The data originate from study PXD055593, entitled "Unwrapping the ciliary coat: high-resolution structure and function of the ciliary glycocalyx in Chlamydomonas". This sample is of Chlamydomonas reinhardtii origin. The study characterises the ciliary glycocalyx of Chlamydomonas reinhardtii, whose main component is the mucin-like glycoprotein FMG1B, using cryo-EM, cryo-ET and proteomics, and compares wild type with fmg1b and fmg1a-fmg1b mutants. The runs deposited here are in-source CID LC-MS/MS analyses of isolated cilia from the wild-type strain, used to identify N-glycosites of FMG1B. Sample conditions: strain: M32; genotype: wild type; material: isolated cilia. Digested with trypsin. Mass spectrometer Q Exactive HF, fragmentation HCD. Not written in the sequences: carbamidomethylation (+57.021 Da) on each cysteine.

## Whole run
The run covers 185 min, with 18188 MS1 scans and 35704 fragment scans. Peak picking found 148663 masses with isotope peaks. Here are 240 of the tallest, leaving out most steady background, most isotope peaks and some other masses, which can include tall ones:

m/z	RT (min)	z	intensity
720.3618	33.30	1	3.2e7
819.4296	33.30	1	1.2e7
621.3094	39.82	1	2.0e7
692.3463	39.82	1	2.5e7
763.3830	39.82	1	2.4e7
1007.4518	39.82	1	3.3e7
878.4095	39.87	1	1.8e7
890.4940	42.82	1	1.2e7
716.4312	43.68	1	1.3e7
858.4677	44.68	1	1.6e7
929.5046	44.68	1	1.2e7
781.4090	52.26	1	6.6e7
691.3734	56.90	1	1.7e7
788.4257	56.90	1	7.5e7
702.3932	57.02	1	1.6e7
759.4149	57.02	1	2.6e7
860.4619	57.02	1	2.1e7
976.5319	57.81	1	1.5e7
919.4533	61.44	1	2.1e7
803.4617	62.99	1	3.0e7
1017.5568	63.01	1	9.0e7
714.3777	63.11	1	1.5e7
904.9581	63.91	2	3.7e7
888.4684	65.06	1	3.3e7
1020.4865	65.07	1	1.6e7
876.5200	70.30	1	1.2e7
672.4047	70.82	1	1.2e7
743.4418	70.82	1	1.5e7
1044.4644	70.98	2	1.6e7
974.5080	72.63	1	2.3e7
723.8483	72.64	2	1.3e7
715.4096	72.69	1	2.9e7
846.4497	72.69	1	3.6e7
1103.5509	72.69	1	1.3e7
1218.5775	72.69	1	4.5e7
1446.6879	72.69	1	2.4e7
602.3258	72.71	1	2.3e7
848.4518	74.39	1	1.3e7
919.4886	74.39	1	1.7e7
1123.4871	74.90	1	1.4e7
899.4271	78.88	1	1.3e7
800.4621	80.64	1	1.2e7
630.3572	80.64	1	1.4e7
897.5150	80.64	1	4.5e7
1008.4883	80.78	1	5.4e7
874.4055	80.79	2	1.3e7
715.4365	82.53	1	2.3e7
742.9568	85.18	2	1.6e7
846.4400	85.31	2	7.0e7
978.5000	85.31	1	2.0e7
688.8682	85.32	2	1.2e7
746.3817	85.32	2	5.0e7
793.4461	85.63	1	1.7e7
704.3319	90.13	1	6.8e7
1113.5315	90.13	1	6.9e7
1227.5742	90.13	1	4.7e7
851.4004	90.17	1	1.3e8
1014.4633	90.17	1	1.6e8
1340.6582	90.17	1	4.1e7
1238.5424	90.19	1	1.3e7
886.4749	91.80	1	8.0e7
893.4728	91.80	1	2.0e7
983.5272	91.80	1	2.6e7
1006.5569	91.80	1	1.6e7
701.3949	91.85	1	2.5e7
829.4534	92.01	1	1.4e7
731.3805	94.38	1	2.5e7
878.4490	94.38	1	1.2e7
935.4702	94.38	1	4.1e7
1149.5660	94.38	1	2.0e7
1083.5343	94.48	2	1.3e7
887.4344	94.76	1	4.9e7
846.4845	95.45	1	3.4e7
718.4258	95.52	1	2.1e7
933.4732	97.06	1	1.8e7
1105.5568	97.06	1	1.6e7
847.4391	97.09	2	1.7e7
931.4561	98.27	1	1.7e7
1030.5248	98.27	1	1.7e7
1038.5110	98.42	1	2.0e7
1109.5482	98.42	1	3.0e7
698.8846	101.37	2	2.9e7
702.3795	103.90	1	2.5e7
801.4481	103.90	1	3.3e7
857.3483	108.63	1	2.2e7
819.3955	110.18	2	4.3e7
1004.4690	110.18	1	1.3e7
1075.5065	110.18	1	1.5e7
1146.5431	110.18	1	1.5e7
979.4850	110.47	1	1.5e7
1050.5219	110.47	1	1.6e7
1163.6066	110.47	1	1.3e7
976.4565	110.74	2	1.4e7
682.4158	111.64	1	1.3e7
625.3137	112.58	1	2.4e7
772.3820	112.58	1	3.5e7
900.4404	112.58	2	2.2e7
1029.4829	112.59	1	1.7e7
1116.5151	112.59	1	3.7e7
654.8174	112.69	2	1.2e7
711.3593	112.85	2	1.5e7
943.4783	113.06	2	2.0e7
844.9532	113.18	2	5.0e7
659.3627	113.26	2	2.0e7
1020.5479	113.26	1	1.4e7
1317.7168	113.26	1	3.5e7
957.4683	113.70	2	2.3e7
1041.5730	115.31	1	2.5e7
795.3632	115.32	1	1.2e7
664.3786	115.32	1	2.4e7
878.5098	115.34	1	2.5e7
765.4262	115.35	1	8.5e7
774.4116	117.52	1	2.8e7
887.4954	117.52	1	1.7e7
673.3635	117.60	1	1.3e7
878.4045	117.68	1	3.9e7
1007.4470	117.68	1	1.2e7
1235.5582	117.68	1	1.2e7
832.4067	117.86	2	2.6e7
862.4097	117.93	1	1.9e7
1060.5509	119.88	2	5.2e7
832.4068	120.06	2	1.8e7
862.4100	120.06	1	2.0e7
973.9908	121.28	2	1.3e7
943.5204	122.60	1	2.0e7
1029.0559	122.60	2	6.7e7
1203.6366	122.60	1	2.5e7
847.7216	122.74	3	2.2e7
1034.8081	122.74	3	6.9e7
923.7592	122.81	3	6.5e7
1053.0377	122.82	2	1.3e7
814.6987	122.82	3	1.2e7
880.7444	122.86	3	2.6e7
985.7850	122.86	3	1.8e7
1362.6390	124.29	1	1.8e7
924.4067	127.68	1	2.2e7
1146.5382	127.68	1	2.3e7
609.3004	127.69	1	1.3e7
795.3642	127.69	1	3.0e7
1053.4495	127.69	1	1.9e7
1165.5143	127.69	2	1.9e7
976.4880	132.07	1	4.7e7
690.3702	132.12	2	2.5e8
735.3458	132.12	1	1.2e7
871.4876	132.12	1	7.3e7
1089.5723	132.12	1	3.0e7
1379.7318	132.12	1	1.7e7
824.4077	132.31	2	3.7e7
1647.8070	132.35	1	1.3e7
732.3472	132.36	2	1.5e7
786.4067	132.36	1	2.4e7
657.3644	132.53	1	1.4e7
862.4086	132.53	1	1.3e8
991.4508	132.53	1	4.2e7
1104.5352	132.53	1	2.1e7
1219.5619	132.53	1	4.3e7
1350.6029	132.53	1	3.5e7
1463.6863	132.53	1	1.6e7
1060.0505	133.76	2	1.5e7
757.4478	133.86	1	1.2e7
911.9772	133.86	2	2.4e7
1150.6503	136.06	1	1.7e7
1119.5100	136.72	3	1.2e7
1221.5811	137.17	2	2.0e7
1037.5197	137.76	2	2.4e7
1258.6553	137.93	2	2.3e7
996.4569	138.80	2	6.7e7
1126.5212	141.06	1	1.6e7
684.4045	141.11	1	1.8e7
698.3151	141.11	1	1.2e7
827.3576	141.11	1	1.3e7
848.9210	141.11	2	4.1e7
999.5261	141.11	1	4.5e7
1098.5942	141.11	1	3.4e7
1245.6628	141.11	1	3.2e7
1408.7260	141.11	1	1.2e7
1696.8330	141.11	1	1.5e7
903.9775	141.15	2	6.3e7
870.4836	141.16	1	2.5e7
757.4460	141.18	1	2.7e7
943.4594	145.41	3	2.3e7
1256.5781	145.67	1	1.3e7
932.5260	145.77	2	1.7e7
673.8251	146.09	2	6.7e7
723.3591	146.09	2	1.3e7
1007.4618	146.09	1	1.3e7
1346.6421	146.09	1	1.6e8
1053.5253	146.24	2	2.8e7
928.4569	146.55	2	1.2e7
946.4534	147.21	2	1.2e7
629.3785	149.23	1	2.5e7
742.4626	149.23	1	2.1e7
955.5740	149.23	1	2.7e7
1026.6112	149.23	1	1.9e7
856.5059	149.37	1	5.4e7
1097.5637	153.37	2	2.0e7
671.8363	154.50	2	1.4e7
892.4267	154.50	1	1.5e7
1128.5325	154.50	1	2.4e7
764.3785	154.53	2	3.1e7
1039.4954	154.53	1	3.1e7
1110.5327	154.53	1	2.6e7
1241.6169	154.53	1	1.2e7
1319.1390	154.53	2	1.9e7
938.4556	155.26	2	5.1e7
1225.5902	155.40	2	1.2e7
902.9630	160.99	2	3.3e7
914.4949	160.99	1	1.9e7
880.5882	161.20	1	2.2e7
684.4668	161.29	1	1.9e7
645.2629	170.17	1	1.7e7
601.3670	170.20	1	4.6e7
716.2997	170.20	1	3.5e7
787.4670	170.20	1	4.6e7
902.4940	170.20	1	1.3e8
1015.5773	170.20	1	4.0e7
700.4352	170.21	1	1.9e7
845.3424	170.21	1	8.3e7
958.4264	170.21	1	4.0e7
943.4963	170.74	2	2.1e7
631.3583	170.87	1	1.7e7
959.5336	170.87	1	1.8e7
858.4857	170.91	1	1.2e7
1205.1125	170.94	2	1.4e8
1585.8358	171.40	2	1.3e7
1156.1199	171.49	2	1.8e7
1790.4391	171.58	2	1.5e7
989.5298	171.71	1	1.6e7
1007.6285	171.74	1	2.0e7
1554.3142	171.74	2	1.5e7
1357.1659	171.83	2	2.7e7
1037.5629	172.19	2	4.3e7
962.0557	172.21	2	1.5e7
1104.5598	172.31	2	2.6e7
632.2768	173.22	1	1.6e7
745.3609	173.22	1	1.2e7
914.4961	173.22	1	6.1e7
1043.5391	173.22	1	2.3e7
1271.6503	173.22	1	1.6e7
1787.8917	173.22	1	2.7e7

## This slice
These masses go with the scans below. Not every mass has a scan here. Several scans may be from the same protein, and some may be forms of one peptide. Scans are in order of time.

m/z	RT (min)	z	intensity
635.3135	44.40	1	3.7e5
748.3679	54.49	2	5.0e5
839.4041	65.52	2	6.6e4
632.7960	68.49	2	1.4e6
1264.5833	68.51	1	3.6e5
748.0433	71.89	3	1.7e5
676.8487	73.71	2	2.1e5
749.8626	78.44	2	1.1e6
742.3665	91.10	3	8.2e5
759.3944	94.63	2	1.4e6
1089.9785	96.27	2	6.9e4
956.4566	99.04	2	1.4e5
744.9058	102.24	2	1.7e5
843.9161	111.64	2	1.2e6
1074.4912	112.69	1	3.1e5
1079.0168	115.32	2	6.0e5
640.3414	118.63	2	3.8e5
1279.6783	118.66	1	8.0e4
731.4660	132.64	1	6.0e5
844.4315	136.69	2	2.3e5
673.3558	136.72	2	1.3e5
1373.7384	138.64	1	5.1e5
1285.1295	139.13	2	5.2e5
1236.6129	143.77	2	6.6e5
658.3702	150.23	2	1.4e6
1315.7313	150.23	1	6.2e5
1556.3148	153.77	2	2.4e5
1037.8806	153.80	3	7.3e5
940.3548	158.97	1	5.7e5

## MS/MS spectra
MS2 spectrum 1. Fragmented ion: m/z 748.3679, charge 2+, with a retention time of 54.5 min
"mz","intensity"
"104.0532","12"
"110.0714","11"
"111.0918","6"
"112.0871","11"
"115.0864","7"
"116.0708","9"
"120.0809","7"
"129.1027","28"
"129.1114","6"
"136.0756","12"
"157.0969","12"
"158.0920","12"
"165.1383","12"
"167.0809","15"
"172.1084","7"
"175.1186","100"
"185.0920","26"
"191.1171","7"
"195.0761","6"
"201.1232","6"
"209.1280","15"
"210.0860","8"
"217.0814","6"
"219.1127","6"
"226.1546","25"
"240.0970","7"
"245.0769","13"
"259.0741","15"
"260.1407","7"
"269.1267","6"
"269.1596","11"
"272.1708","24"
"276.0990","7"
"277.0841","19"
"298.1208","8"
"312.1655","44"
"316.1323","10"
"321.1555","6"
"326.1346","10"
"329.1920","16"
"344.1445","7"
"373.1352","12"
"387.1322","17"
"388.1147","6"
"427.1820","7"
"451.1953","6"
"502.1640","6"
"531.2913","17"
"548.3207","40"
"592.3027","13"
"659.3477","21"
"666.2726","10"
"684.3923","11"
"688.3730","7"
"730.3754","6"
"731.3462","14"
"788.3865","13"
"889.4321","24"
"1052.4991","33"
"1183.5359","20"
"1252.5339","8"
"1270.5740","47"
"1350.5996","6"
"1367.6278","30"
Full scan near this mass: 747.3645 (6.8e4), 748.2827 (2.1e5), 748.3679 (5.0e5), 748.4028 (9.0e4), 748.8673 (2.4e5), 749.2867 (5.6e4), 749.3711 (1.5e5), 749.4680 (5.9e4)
Top candidate: KPSMYTEANVAER (99%)
Labelled peaks: [(104.0532, "imm. M"), (112.0871, "imm. R-NH3"), (136.0756, "imm. Y"), (158.0920, "y(1)-NH3"), (175.1186, "y(1)"), (209.1280, "b(2)-NH3"), (226.1546, "b(2)"), (298.1208, "int. PSM-H2O"), (316.1323, "int. PSM"), (659.3477, "y(6)"), (788.3865, "y(7)"), (889.4321, "y(8)"), (1052.4991, "y(9)"), (1183.5359, "y(10)"), (1270.5740, "y(11)"), (1350.5996, "y(12)-NH3"), (1367.6278, "y(12)")]

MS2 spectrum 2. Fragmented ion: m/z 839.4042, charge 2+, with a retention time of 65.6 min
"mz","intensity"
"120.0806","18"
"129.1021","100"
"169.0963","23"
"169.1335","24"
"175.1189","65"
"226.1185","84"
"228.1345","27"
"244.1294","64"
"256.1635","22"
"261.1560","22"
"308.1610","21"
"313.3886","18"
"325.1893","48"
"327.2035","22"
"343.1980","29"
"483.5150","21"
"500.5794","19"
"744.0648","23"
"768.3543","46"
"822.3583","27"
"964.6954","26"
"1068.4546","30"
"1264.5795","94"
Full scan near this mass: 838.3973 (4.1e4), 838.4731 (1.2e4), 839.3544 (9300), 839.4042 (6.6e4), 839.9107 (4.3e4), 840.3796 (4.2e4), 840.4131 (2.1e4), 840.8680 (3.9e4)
Top candidate: DKVAPVGQDTFSEER (90%)
Labelled peaks: [(120.0806, "imm. F"), (169.0963, "int. AP"), (175.1189, "y(1)"), (226.1185, "b(2)-H2O"), (244.1294, "b(2)"), (325.1893, "b(3)-H2O"), (343.1980, "b(3)"), (768.3543, "y(6)"), (1068.4546, "y(9)"), (1264.5795, "y(11)")]

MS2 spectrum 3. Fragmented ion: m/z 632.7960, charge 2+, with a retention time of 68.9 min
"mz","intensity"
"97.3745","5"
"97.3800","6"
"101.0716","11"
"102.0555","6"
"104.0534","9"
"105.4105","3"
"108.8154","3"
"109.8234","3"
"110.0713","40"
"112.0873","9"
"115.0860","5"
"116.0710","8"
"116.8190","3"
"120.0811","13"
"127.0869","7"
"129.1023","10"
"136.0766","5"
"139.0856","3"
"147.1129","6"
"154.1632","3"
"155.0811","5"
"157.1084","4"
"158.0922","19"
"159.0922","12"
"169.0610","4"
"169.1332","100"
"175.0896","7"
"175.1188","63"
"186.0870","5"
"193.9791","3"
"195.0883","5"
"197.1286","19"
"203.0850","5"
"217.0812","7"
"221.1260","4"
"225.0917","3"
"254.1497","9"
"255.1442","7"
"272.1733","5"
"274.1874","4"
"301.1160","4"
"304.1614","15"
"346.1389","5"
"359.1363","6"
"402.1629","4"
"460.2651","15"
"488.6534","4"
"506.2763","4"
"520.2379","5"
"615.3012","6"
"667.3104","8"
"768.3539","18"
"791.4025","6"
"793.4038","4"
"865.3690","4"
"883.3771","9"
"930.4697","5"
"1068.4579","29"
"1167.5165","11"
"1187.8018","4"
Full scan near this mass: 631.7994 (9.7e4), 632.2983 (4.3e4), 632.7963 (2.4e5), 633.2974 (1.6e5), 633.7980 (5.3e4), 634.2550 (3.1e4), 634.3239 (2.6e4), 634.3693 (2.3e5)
Relative to scan 2, this peptide measures about 413.22 Da lighter. Shared peaks include scan 2's y(1), y(6) and y(9).
Top candidate: PVGQDTFSEER (99%)
Labelled peaks: [(101.0716, "imm. Q"), (102.0555, "imm. E"), (112.0873, "imm. R-NH3"), (120.0811, "imm. F"), (157.1084, "y(1)-H2O"), (158.0922, "y(1)-NH3"), (169.1332, "a(2)"), (175.1188, "y(1)"), (186.0870, "int. GQ"), (197.1286, "b(2)"), (217.0812, "int. DT"), (254.1497, "b(3)"), (301.1160, "int. GQD"), (304.1614, "y(2)"), (402.1629, "int. GQDT"), (520.2379, "y(4)"), (667.3104, "y(5)"), (768.3539, "y(6)"), (865.3690, "y(7)-H2O"), (883.3771, "y(7)"), (1068.4579, "y(9)"), (1167.5165, "y(10)")]

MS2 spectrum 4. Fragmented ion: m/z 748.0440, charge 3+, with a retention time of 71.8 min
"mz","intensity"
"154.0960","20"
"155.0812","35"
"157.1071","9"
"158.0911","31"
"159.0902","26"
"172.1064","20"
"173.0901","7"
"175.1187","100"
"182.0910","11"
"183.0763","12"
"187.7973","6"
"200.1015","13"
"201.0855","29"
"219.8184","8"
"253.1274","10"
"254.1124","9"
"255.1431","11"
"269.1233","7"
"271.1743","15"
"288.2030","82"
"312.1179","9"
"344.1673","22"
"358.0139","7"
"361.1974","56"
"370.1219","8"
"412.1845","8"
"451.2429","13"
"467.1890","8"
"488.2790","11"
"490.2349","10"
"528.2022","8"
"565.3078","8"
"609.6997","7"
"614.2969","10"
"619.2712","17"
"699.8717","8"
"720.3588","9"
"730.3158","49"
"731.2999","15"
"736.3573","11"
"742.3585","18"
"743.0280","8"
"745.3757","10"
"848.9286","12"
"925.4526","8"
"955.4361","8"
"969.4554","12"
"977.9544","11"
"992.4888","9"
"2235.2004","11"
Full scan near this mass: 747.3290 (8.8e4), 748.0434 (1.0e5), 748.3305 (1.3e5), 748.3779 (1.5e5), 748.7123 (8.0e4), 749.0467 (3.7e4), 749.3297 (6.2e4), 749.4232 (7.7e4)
Top candidate: QAAEEAERVELDRQEAEIR (90%)
Labelled peaks: [(157.1071, "y(1)-H2O"), (158.0911, "y(1)-NH3"), (172.1064, "a(2)"), (173.0901, "int. AE-CO"), (175.1187, "y(1)"), (182.0910, "b(2)-H2O"), (183.0763, "b(2)-NH3"), (200.1015, "b(2)"), (201.0855, "int. AE"), (253.1274, "b(3)-H2O"), (254.1124, "b(3)-NH3"), (271.1743, "y(2)-NH3"), (288.2030, "y(2)"), (451.2429, "y(7)++"), (488.2790, "y(4)"), (565.3078, "y(9)++"), (742.3585, "precursor-NH3+++"), (745.3757, "y(6)"), (848.9286, "y(14)-NH3++"), (969.4554, "b(17)-NH3++"), (977.9544, "b(17)++")]

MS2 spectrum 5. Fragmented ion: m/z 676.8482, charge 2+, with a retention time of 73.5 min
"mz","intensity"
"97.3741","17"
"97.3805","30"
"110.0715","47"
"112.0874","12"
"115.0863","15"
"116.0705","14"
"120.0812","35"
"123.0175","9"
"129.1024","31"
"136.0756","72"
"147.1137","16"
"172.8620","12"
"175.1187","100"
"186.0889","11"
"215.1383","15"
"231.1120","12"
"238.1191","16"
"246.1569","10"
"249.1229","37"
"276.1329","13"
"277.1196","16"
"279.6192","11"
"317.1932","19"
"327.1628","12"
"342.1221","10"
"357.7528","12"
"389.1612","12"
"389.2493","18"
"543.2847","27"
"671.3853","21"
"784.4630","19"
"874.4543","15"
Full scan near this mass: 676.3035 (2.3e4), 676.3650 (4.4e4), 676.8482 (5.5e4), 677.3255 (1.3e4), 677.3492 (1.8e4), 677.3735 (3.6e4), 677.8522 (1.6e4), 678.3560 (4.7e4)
Top candidate: EFYEIKPEAAR (99%)
Labelled peaks: [(112.0874, "imm. R-NH3"), (120.0812, "imm. F"), (136.0756, "imm. Y"), (175.1187, "y(1)"), (246.1569, "y(2)"), (249.1229, "a(2)"), (277.1196, "b(2)"), (317.1932, "y(3)"), (543.2847, "y(5)"), (671.3853, "y(6)"), (784.4630, "y(7)")]

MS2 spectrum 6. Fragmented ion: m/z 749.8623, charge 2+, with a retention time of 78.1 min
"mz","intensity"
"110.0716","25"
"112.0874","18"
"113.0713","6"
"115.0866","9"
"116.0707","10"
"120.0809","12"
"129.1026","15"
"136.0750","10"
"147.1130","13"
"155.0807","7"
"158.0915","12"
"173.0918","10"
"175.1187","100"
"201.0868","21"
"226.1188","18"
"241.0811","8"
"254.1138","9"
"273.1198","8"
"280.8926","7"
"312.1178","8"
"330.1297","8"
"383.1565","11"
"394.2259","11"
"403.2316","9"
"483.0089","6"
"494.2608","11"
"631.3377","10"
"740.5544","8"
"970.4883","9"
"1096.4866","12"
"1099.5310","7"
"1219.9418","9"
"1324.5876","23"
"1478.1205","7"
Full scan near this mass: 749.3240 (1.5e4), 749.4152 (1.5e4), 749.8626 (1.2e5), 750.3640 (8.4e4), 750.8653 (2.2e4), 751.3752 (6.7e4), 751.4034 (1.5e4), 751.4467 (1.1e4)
Top candidate: (pyro)-QAAEEAERVELDR (99%)
Labelled peaks: [(112.0874, "imm. R-NH3"), (155.0807, "a(2)"), (158.0915, "y(1)-NH3"), (173.0918, "int. AE-CO"), (175.1187, "y(1)"), (201.0868, "int. AE"), (226.1188, "a(3)"), (254.1138, "b(3)"), (273.1198, "y(2)-NH3"), (312.1178, "int. AEE-H2O"), (330.1297, "int. AEE"), (383.1565, "b(4)"), (394.2259, "y(6)++"), (403.2316, "y(3)"), (494.2608, "y(8)++"), (631.3377, "y(5)"), (970.4883, "y(8)-NH3"), (1096.4866, "b(10)"), (1099.5310, "y(9)-NH3"), (1324.5876, "b(12)")]

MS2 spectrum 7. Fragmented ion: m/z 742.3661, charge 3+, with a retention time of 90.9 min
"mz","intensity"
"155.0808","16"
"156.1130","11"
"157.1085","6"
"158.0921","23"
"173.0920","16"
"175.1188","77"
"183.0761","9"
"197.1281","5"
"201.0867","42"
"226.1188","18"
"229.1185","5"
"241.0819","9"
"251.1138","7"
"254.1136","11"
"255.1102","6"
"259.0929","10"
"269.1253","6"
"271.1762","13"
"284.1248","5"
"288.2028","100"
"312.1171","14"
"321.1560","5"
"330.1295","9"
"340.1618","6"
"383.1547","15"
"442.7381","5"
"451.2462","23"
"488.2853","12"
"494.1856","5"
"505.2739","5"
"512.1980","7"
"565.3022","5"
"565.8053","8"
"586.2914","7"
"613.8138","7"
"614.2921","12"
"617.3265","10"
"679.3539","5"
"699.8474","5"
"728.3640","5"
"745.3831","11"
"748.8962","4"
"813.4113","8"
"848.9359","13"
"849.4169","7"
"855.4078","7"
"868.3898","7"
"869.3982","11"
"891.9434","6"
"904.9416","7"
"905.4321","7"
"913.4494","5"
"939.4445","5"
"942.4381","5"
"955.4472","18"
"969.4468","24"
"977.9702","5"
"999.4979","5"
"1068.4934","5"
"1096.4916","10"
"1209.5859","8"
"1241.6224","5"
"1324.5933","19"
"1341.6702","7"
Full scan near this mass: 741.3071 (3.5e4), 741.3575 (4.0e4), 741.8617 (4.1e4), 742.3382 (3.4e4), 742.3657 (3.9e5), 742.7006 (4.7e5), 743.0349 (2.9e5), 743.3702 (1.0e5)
Compared with scan 4, this peptide measures about 17.03 Da lighter. Recurring here: scan 4's y(1), y(2), y(4), y(6), y(7)++ and y(9)++. Moved by the same mass, divided by the ion's charge: that scan's b(17)++ to 969.4468.
Top candidate: (pyro)-QAAEEAERVELDRQEAEIR (99%)
Labelled peaks: [(155.0808, "a(2)"), (157.1085, "y(1)-H2O"), (158.0921, "y(1)-NH3"), (173.0920, "int. AE-CO"), (175.1188, "y(1)"), (183.0761, "b(2)"), (201.0867, "int. AE"), (226.1188, "a(3)"), (229.1185, "int. VE"), (241.0819, "int. EE-H2O"), (254.1136, "b(3)"), (259.0929, "int. EE"), (271.1762, "y(2)-NH3"), (288.2028, "y(2)"), (312.1171, "int. AEE-H2O"), (330.1295, "int. AEE"), (383.1547, "b(4)"), (442.7381, "y(7)-NH3++"), (451.2462, "y(7)++"), (488.2853, "y(4)"), (494.1856, "b(5)-H2O"), (512.1980, "b(5)"), (565.3022, "y(9)++"), (617.3265, "y(5)"), (679.3539, "y(11)++"), (728.3640, "y(6)-NH3"), (745.3831, "y(6)"), (748.8962, "y(12)-NH3++"), (813.4113, "y(13)-NH3++"), (848.9359, "y(14)-NH3++"), (869.3982, "b(15)++"), (913.4494, "y(15)-NH3++"), (969.4468, "b(17)++"), (977.9702, "y(16)-NH3++"), (1068.4934, "a(10)"), (1096.4916, "b(10)"), (1209.5859, "b(11)"), (1241.6224, "y(10)-NH3"), (1324.5933, "b(12)")]

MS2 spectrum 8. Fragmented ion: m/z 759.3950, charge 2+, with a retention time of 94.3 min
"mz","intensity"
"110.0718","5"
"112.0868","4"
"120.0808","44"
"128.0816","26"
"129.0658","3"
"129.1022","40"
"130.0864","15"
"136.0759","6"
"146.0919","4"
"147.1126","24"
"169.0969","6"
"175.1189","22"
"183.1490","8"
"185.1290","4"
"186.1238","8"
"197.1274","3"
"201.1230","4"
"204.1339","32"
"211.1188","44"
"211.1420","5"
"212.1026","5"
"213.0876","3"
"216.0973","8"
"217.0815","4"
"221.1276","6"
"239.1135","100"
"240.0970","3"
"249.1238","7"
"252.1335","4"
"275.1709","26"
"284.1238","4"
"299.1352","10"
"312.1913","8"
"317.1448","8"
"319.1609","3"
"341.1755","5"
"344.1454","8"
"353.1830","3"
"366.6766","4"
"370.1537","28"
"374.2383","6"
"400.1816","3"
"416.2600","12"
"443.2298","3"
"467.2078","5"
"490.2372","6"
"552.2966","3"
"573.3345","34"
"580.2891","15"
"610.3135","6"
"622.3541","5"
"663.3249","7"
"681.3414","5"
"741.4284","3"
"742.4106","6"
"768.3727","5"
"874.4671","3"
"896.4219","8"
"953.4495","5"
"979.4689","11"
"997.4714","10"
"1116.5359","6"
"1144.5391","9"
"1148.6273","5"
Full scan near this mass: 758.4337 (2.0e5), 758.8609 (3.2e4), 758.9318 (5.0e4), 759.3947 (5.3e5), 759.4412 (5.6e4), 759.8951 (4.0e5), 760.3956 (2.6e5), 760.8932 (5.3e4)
Top candidate: QQMPIT(-h2o)SQTFVAGK (45%); or QQMPITS(-h2o)QTFVAGK (10%); or anything else (45%)
Labelled peaks for the leading candidate: [(120.0808, "imm. F"), (129.0658, "int. AG"), (129.1022, "y(1)-H2O"), (130.0864, "y(1)-NH3"), (147.1126, "y(1)"), (183.1490, "int. PI-CO"), (186.1238, "y(2)-H2O"), (197.1274, "int. IT(-h2o)"), (204.1339, "y(2)"), (211.1420, "int. PI"), (216.0973, "int. SQ"), (221.1276, "int. TF-CO"), (239.1135, "b(2)-H2O"), (240.0970, "b(2)-NH3"), (249.1238, "int. TF"), (275.1709, "y(3)"), (299.1352, "int. T(-h2o)SQ"), (317.1448, "int. SQT"), (370.1537, "b(3)-H2O"), (374.2383, "y(4)"), (400.1816, "int. T(-h2o)SQT"), (467.2078, "b(4)-H2O"), (580.2891, "b(5)-H2O"), (610.3135, "int. PIT(-h2o)SQT"), (622.3541, "y(6)"), (663.3249, "b(6)-H2O"), (681.3414, "b(6)"), (768.3727, "b(7)"), (896.4219, "b(8)"), (979.4689, "b(9)-H2O"), (997.4714, "b(9)"), (1144.5391, "b(10)")]

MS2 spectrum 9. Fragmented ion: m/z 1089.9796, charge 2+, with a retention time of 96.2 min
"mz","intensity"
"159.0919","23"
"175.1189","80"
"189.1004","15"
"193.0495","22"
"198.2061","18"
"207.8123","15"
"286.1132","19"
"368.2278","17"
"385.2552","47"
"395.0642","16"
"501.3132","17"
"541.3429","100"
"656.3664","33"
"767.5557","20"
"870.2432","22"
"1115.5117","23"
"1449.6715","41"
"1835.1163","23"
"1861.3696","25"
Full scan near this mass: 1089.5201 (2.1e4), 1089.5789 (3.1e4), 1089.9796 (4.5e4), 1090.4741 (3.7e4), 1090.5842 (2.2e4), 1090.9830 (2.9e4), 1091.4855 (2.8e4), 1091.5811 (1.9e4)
Top candidate: SGGGGGGGGWGGGYGATDDDGVPLR (90%)
Labelled peaks: [(159.0919, "imm. W"), (175.1189, "y(1)"), (368.2278, "y(3)-NH3"), (385.2552, "y(3)"), (541.3429, "y(5)"), (656.3664, "y(6)"), (1115.5117, "y(11)"), (1449.6715, "y(15)")]

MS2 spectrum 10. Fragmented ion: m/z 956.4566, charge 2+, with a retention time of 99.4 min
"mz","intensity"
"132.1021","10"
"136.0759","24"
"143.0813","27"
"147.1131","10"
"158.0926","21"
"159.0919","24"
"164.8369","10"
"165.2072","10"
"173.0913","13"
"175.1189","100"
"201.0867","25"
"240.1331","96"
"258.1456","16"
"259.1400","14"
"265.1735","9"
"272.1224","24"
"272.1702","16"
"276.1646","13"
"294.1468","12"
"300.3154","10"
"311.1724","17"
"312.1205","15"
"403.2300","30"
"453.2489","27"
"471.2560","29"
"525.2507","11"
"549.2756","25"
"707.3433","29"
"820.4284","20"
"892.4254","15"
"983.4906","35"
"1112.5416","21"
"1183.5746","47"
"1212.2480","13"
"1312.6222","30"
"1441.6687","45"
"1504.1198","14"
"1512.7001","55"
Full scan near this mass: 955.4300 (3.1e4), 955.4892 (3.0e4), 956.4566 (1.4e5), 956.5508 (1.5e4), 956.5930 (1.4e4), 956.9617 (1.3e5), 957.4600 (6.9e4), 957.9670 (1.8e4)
Top candidate: AAEKAEEAEYLSAWSTR (99%)
Labelled peaks: [(136.0759, "imm. Y"), (143.0813, "b(2)"), (158.0926, "y(1)-NH3"), (159.0919, "imm. W"), (173.0913, "int. AE-CO"), (175.1189, "y(1)"), (201.0867, "int. AE"), (240.1331, "int. EK-H2O"), (258.1456, "int. EK"), (259.1400, "y(2)-NH3"), (272.1224, "b(3)"), (276.1646, "y(2)"), (453.2489, "b(5)-H2O"), (471.2560, "b(5)"), (549.2756, "y(4)"), (707.3433, "y(6)"), (820.4284, "y(7)"), (983.4906, "y(8)"), (1112.5416, "y(9)"), (1183.5746, "y(10)"), (1312.6222, "y(11)"), (1441.6687, "y(12)"), (1512.7001, "y(13)")]

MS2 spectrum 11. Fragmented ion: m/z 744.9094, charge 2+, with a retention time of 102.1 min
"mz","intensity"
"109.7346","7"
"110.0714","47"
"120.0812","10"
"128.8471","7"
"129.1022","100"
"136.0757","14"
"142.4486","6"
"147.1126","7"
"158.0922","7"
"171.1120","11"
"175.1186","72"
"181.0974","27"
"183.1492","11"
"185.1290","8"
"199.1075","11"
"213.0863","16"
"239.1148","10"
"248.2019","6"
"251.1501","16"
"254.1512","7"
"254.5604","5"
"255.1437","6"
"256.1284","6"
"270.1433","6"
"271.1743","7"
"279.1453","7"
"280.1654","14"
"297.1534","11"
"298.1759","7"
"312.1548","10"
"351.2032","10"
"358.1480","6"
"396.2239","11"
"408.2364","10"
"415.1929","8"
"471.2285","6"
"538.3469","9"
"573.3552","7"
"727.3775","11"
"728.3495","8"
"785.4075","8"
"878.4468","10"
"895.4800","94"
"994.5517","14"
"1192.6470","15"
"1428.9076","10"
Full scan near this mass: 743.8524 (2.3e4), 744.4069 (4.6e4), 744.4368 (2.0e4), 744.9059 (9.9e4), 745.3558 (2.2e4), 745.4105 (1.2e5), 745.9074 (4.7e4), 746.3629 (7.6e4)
Top candidate: (pyro)-QGKPTVPMELHLR (90%)
Labelled peaks: [(110.0714, "imm. H"), (158.0922, "y(1)-NH3"), (171.1120, "int. PT-CO"), (175.1186, "y(1)"), (181.0974, "int. PT-H2O"), (199.1075, "int. PT"), (251.1501, "int. LH"), (271.1743, "y(2)-NH3"), (279.1453, "b(3)-H2O"), (280.1654, "int. PTV-H2O"), (297.1534, "b(3)"), (298.1759, "int. PTV"), (408.2364, "y(3)-NH3"), (471.2285, "int. PMEL"), (538.3469, "y(4)"), (878.4468, "y(7)-NH3"), (895.4800, "y(7)"), (994.5517, "y(8)"), (1192.6470, "y(10)")]

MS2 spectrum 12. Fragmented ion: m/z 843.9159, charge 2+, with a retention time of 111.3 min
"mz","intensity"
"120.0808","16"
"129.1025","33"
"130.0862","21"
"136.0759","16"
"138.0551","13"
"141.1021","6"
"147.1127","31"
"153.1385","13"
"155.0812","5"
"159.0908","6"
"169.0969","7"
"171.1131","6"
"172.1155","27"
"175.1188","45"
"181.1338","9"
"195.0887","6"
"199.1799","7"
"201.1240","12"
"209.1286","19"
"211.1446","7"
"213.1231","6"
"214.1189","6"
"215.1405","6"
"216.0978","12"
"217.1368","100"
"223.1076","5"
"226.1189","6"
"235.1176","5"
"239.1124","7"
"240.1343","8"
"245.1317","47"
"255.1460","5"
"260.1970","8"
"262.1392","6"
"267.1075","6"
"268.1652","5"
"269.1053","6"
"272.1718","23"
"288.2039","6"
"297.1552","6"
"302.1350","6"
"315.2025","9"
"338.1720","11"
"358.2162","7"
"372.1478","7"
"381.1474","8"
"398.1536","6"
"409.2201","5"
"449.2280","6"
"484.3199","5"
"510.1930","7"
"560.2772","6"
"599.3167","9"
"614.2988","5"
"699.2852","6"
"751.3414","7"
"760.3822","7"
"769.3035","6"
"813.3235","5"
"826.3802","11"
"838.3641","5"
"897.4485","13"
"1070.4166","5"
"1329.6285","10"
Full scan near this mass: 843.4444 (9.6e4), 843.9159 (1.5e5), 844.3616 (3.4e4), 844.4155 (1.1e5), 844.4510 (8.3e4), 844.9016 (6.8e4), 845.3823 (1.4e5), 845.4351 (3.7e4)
Top candidate: MLLSDVMHENEQLK (99%)
Labelled peaks: [(129.1025, "y(1)-H2O"), (130.0862, "y(1)-NH3"), (147.1127, "y(1)"), (217.1368, "a(2)"), (245.1317, "b(2)"), (260.1970, "y(2)"), (302.1350, "int. SDV"), (358.2162, "b(3)"), (449.2280, "y(7)++"), (510.1930, "int. HENE"), (560.2772, "b(5)"), (760.3822, "y(6)"), (897.4485, "y(7)"), (1329.6285, "y(11)")]

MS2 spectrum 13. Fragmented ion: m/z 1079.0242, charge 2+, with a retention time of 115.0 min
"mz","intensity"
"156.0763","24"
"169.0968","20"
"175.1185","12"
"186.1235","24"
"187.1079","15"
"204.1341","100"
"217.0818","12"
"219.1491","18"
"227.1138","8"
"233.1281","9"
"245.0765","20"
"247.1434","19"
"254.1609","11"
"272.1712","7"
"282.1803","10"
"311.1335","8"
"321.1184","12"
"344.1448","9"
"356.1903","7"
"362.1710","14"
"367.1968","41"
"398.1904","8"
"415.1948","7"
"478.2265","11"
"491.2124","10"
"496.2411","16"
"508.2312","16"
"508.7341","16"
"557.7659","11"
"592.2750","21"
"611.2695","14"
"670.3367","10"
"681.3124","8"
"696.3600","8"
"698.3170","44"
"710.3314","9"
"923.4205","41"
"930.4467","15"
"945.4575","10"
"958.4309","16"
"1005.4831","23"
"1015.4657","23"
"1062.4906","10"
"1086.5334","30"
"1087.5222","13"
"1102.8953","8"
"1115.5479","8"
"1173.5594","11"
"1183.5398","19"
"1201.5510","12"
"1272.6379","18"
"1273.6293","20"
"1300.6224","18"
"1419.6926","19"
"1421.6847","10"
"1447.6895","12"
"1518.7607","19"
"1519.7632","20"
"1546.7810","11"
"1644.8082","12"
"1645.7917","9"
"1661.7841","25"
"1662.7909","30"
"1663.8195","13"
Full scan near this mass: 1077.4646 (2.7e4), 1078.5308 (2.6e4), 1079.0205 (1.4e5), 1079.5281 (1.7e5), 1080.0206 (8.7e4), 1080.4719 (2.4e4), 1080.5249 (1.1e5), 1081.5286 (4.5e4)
Top candidate: RPGESGNPYGVSVFVDEYGK (99%)
Labelled peaks: [(186.1235, "y(2)-H2O"), (187.1079, "y(2)-NH3"), (204.1341, "y(2)"), (217.0818, "int. ES"), (219.1491, "int. VF-CO"), (245.0765, "int. DE"), (247.1434, "int. VF"), (254.1609, "b(2)"), (344.1448, "int. VDE"), (362.1710, "int. FVD"), (367.1968, "y(3)"), (478.2265, "y(4)-H2O"), (491.2124, "int. FVDE"), (496.2411, "y(4)"), (508.2312, "b(10)++"), (508.7341, "b(10)++ isotope"), (557.7659, "b(11)++"), (592.2750, "b(12)-H2O++"), (611.2695, "y(5)"), (698.3170, "b(7)"), (710.3314, "y(6)"), (958.4309, "b(9)"), (1015.4657, "b(10)"), (1173.5594, "a(12)"), (1183.5398, "b(12)-H2O"), (1201.5510, "b(12)"), (1300.6224, "b(13)"), (1419.6926, "a(14)"), (1447.6895, "b(14)"), (1518.7607, "a(15)"), (1519.7632, "a(15) isotope"), (1546.7810, "b(15)"), (1661.7841, "b(16)"), (1662.7909, "b(16) isotope")]

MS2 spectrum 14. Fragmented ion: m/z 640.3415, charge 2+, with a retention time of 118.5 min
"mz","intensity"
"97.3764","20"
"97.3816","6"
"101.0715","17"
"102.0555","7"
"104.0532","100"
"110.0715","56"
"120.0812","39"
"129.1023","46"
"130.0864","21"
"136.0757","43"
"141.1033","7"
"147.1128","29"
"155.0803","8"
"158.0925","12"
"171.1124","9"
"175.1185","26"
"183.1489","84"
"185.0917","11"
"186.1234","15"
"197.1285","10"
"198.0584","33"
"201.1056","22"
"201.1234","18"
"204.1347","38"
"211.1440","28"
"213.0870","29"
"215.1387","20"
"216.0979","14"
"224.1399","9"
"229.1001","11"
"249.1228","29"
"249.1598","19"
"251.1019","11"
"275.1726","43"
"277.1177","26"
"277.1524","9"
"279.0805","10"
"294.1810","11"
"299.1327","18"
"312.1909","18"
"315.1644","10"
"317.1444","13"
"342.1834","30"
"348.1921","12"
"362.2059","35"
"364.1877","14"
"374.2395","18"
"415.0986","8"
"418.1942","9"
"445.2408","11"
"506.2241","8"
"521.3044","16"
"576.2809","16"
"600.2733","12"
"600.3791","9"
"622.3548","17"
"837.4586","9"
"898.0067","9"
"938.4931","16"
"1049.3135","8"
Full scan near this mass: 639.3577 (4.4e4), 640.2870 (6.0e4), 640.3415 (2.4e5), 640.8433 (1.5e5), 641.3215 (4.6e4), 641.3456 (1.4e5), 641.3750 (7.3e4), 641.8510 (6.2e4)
Top candidate: MPITSQTFVAGK (99%)
Labelled peaks: [(101.0715, "imm. Q"), (104.0532, "imm. M"), (120.0812, "imm. F"), (129.1023, "y(1)-H2O"), (130.0864, "y(1)-NH3"), (147.1128, "y(1)"), (186.1234, "y(2)-H2O"), (201.1056, "a(2)"), (204.1347, "y(2)"), (229.1001, "b(2)"), (275.1726, "y(3)"), (294.1810, "int. PIT-H2O"), (299.1327, "int. TSQ-H2O"), (312.1909, "int. PIT"), (317.1444, "int. TSQ"), (342.1834, "b(3)"), (348.1921, "int. TFV"), (374.2395, "y(4)"), (418.1942, "int. TSQT"), (521.3044, "y(5)"), (622.3548, "y(6)"), (938.4931, "y(9)")]

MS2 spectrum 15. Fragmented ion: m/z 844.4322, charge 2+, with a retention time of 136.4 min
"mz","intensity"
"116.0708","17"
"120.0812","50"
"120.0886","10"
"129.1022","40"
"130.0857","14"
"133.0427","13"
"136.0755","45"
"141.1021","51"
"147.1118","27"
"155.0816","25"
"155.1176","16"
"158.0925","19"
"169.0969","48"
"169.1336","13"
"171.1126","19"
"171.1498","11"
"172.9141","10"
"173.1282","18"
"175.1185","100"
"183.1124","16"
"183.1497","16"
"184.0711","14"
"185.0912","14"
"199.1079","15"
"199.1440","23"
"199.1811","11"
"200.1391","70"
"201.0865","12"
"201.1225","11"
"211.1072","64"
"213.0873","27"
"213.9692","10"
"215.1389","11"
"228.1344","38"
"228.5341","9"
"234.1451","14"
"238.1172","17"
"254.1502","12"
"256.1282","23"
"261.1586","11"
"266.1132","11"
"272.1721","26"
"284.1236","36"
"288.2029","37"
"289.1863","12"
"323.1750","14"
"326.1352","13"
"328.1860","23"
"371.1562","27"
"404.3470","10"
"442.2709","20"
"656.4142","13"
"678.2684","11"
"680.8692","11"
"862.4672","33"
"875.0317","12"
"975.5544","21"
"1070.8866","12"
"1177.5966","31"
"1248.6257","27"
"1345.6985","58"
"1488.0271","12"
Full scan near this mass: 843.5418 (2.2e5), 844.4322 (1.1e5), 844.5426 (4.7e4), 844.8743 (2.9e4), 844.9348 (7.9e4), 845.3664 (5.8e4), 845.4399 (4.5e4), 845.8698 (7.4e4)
Top candidate: NLDPASDLSATVSELR (99%)
Labelled peaks: [(158.0925, "y(1)-NH3"), (175.1185, "y(1)"), (200.1391, "a(2)"), (211.1072, "b(2)-NH3"), (228.1344, "b(2)"), (238.1172, "int. PAS-H2O"), (256.1282, "int. PAS"), (284.1236, "int. DPA"), (288.2029, "y(2)"), (326.1352, "b(3)-NH3"), (371.1562, "int. DPAS"), (862.4672, "y(8)"), (975.5544, "y(9)"), (1177.5966, "y(11)"), (1248.6257, "y(12)"), (1345.6985, "y(13)")]

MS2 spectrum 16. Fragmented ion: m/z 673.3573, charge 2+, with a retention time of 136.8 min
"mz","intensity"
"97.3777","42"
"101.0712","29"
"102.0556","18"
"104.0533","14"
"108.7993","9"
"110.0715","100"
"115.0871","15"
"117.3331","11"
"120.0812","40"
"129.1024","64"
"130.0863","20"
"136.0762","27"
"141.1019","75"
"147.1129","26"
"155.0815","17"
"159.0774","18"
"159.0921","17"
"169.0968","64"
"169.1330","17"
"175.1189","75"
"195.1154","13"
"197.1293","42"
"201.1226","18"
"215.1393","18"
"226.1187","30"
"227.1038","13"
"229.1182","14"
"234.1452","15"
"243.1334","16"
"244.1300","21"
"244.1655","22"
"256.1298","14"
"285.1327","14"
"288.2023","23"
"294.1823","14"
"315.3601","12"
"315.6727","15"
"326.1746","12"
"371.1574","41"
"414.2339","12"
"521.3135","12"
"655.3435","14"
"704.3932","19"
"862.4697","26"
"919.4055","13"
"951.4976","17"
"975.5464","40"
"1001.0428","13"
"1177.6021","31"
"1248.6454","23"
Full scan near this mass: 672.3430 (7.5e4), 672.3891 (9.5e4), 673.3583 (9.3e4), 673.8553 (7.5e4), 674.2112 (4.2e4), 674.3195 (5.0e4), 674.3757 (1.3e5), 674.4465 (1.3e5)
Compared with scan 15, this peptide measures about 342.15 Da lighter. Recurring here: that scan's y(1), y(2), y(8), y(9), y(11) and y(12).
Top candidate: PASDLSATVSELR (99%)
Labelled peaks: [(102.0556, "imm. E"), (141.1019, "a(2)"), (169.0968, "b(2)"), (175.1189, "y(1)"), (256.1298, "b(3)"), (288.2023, "y(2)"), (371.1574, "b(4)"), (704.3932, "y(6)"), (862.4697, "y(8)"), (975.5464, "y(9)"), (1177.6021, "y(11)"), (1248.6454, "y(12)")]

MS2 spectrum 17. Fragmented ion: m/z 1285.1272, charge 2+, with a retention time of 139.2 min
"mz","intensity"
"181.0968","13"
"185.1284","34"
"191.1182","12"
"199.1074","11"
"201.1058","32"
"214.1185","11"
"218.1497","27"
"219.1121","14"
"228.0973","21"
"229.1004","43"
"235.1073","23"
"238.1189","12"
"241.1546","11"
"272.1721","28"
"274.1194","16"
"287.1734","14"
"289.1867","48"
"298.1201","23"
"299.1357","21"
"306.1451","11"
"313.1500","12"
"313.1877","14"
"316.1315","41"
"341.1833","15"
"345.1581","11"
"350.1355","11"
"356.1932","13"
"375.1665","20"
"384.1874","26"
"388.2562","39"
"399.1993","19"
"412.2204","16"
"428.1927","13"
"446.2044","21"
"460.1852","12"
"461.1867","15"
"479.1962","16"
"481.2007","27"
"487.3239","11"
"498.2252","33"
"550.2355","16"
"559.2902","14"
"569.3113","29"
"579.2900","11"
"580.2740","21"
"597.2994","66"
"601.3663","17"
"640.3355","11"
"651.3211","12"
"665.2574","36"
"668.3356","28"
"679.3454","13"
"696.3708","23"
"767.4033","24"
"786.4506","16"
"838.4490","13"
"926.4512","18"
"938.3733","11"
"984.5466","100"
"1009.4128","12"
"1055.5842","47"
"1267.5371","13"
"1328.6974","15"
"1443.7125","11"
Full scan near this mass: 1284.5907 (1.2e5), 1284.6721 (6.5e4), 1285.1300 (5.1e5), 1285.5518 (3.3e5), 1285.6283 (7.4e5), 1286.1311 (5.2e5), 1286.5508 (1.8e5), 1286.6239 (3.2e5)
Top candidate: IAFSGTPMSYADCIAPTGGANVVAAK (90%)
Labelled peaks: [(185.1284, "b(2)"), (218.1497, "y(2)"), (289.1867, "y(3)"), (298.1201, "int. PMS-H2O"), (306.1451, "int. AFS"), (313.1500, "int. PTGG"), (313.1877, "int. NVV"), (316.1315, "int. PMS"), (345.1581, "int. CIA"), (350.1355, "int. YAD"), (384.1874, "int. PTGGA"), (388.2562, "y(4)"), (460.1852, "int. ADCI"), (479.1962, "int. PMSY"), (487.3239, "y(5)"), (550.2355, "int. PMSYA"), (559.2902, "b(6)-H2O"), (601.3663, "y(6)"), (665.2574, "int. PMSYAD"), (786.4506, "y(9)"), (984.5466, "y(11)"), (1055.5842, "y(12)"), (1328.6974, "y(14)"), (1443.7125, "y(15)")]

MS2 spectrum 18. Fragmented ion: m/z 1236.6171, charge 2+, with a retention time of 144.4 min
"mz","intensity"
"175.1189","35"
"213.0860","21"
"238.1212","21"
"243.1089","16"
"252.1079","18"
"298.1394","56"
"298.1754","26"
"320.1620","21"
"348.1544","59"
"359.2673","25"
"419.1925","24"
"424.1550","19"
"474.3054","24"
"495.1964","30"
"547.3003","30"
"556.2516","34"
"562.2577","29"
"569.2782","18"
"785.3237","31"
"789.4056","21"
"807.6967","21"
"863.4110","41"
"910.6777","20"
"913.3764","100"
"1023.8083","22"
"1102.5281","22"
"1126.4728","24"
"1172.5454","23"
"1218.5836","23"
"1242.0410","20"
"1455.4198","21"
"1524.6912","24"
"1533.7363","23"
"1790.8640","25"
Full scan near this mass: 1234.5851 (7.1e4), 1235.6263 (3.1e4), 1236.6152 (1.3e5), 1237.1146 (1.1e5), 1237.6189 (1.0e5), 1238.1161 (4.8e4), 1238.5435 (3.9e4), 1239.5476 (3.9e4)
Top candidate: (ac)-AAYAHNDGAPDISQAFQNTVLVK (90%)
Labelled peaks: [(320.1620, "a(3)"), (348.1544, "b(3)"), (359.2673, "y(3)"), (419.1925, "b(4)"), (424.1550, "int. HNDG"), (556.2516, "b(5)"), (785.3237, "b(7)"), (913.3764, "b(9)"), (1524.6912, "b(15)")]

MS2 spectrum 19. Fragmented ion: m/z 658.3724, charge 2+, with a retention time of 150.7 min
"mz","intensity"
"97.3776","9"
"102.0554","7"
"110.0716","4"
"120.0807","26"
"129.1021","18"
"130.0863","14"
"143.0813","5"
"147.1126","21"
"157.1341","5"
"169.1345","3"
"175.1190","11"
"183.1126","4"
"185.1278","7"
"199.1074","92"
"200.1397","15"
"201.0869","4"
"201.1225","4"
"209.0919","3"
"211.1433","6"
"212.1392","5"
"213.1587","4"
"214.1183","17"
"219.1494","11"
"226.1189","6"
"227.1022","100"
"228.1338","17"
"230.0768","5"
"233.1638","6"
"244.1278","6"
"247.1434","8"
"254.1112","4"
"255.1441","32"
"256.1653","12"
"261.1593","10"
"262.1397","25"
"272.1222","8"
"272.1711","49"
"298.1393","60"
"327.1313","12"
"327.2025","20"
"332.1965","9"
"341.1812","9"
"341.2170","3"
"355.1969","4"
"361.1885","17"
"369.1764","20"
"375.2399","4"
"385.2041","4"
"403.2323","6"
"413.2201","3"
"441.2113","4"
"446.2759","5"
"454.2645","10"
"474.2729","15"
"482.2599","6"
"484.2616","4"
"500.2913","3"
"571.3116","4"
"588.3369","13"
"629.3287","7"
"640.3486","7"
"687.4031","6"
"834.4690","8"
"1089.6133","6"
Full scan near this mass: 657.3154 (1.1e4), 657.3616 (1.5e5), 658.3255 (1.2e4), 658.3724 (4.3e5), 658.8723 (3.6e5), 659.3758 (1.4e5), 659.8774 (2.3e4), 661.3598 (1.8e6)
Top candidate: PEAALFVNLVDK (99%)
Labelled peaks: [(102.0554, "imm. E"), (120.0807, "imm. F"), (129.1021, "y(1)-H2O"), (130.0863, "y(1)-NH3"), (143.0813, "int. AA"), (147.1126, "y(1)"), (157.1341, "int. AL-CO"), (185.1278, "int. AL"), (199.1074, "a(2)"), (200.1397, "int. NL-CO"), (201.0869, "int. EA"), (209.0919, "b(2)-H2O"), (213.1587, "int. LV"), (214.1183, "int. VN"), (219.1494, "int. FV-CO"), (227.1022, "b(2)"), (228.1338, "int. NL"), (233.1638, "int. LF-CO"), (244.1278, "y(2)-H2O"), (247.1434, "int. FV"), (254.1112, "int. EAA-H2O"), (256.1653, "int. AAL"), (261.1593, "int. LF"), (262.1397, "y(2)"), (272.1222, "int. EAA"), (298.1393, "b(3)"), (327.2025, "int. VNL"), (332.1965, "int. ALF"), (341.1812, "a(4)"), (361.1885, "int. FVN"), (369.1764, "b(4)"), (403.2323, "int. AALF"), (454.2645, "a(5)"), (474.2729, "int. LFVN"), (482.2599, "b(5)"), (571.3116, "y(5)-NH3"), (588.3369, "y(5)"), (629.3287, "b(6)"), (687.4031, "y(6)"), (834.4690, "y(7)")]

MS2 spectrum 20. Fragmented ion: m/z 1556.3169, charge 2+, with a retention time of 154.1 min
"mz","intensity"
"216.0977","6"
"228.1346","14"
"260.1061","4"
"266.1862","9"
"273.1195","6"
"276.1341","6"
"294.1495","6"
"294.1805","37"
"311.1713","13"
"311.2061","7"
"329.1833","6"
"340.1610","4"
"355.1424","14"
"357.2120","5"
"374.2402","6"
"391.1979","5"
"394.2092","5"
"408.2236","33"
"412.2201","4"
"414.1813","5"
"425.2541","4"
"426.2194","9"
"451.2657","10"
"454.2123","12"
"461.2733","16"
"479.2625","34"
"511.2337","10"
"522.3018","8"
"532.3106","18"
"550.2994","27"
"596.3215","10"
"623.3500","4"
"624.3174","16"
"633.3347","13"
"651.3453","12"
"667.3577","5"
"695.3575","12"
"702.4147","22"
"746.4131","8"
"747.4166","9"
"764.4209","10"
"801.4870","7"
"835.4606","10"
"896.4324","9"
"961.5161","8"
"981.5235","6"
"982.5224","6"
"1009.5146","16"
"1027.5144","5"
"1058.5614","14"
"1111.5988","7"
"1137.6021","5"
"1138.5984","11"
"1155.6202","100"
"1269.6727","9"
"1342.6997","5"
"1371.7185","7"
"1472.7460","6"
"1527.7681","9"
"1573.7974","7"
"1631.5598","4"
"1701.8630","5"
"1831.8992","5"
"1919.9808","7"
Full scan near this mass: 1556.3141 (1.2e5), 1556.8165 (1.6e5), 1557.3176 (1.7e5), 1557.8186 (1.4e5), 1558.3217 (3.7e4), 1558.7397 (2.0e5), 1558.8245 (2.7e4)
Top candidate: LNTTPPVNAATLAFQTTTNPPCVGIASNIK (90%)
Labelled peaks: [(228.1346, "b(2)"), (273.1195, "int. ASN"), (294.1805, "int. PPV"), (311.1713, "b(3)-H2O"), (329.1833, "b(3)"), (355.1424, "int. PPC"), (357.2120, "y(3)-NH3"), (374.2402, "y(3)"), (408.2236, "int. PPVN"), (412.2201, "b(4)-H2O"), (414.1813, "int. PCVG"), (454.2123, "int. PPCV"), (461.2733, "y(4)"), (479.2625, "int. PPVNA"), (511.2337, "int. PPCVG"), (532.3106, "y(5)"), (550.2994, "int. PPVNAA"), (624.3174, "int. PPCVGI"), (702.4147, "y(7)"), (801.4870, "y(8)"), (961.5161, "y(9)"), (1058.5614, "y(10)"), (1137.6021, "y(11)-H2O"), (1138.5984, "y(11)-NH3"), (1155.6202, "y(11)"), (1269.6727, "y(12)")]

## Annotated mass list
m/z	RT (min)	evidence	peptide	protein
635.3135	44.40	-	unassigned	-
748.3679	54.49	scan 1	KPSMYTEANVAER	Uncharacterized protein (A8HSW0)
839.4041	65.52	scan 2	DKVAPVGQDTFSEER	Trichohyalin-plectin-homology domain-containing protein (A0A2K3E0E3)
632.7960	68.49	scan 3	PVGQDTFSEER	Trichohyalin-plectin-homology domain-containing protein (A0A2K3E0E3)
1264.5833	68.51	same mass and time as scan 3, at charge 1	PVGQDTFSEER	Trichohyalin-plectin-homology domain-containing protein (A0A2K3E0E3)
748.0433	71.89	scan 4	QAAEEAERVELDRQEAEIR	Trichohyalin-plectin-homology domain-containing protein (A0A2K3E0E3)
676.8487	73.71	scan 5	EFYEIKPEAAR	Uncharacterized protein (A8HSW0)
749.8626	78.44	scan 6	(pyro)-QAAEEAERVELDR	Trichohyalin-plectin-homology domain-containing protein (A0A2K3E0E3)
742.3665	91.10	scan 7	(pyro)-QAAEEAERVELDRQEAEIR	Trichohyalin-plectin-homology domain-containing protein (A0A2K3E0E3)
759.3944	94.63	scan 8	QQMPIT(-h2o)SQTFVAGK (only a guess)	FAS1 domain-containing protein (A0A2K3DDA0), if the peptide is right
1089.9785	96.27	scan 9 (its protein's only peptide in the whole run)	SGGGGGGGGWGGGYGATDDDGVPLR	Uncharacterized protein (A0A2K3DZP0) (rests on one peptide)
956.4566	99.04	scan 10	AAEKAEEAEYLSAWSTR	Trichohyalin-plectin-homology domain-containing protein (A0A2K3E0E3)
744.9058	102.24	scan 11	(pyro)-QGKPTVPMELHLR	Trichohyalin-plectin-homology domain-containing protein (A0A2K3E0E3)
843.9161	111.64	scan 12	MLLSDVMHENEQLK	Trichohyalin-plectin-homology domain-containing protein (A0A2K3E0E3)
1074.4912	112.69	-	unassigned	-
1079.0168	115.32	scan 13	RPGESGNPYGVSVFVDEYGK	Uncharacterized protein (A8HSW0)
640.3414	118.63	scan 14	MPITSQTFVAGK	FAS1 domain-containing protein (A0A2K3DDA0)
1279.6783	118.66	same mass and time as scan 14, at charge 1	MPITSQTFVAGK	FAS1 domain-containing protein (A0A2K3DDA0)
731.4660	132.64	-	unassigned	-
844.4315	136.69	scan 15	NLDPASDLSATVSELR	FAM194 C-terminal domain-containing protein (A0A2K3DJ50)
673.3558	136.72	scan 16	PASDLSATVSELR	FAM194 C-terminal domain-containing protein (A0A2K3DJ50)
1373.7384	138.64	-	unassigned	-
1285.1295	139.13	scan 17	IAFSGTPMSYADCIAPTGGANVVAAK	FAS1 domain-containing protein (A0A2K3DDA0)
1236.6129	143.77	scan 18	(ac)-AAYAHNDGAPDISQAFQNTVLVK	Uncharacterized protein (A8HSW0)
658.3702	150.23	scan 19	PEAALFVNLVDK	FAS1 domain-containing protein (A0A2K3DDA0)
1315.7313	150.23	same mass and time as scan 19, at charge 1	PEAALFVNLVDK	FAS1 domain-containing protein (A0A2K3DDA0)
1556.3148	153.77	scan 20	LNTTPPVNAATLAFQTTTNPPCVGIASNIK	FAS1 domain-containing protein (A0A2K3DDA0)
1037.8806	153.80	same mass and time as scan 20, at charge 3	LNTTPPVNAATLAFQTTTNPPCVGIASNIK	FAS1 domain-containing protein (A0A2K3DDA0)
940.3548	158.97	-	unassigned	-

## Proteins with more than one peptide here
- Scans 1, 5, 13 and 18: 4 peptides of Uncharacterized protein (CHLRE_13g573500v5, A8HSW0). These scans cover residues 2-24, 87-99, 135-145 and 193-212 of its 235 residues.
- Scans 2, 3, 4, 6, 7, 10, 11 and 12: 7 peptides of Trichohyalin-plectin-homology domain-containing protein (CHLRE_02g078550v5, A0A2K3E0E3). These scans cover residues 17-31, 64-82, 111-124, 349-365 and 441-453 of its 462 residues.
- Scans 14, 17, 19 and 20: 4 peptides of FAS1 domain-containing protein (CHLRE_09g394200v5, A0A2K3DDA0). These scans cover residues 1214-1225, 1280-1291, 1332-1357 and 1422-1451 of its 1496 residues. Scan 8 may belong here too.
- Scans 15 and 16: 2 peptides of FAM194 C-terminal domain-containing protein (CHLRE_07g322550v5, A0A2K3DJ50). These scans cover residues 189-204 of its 449 residues.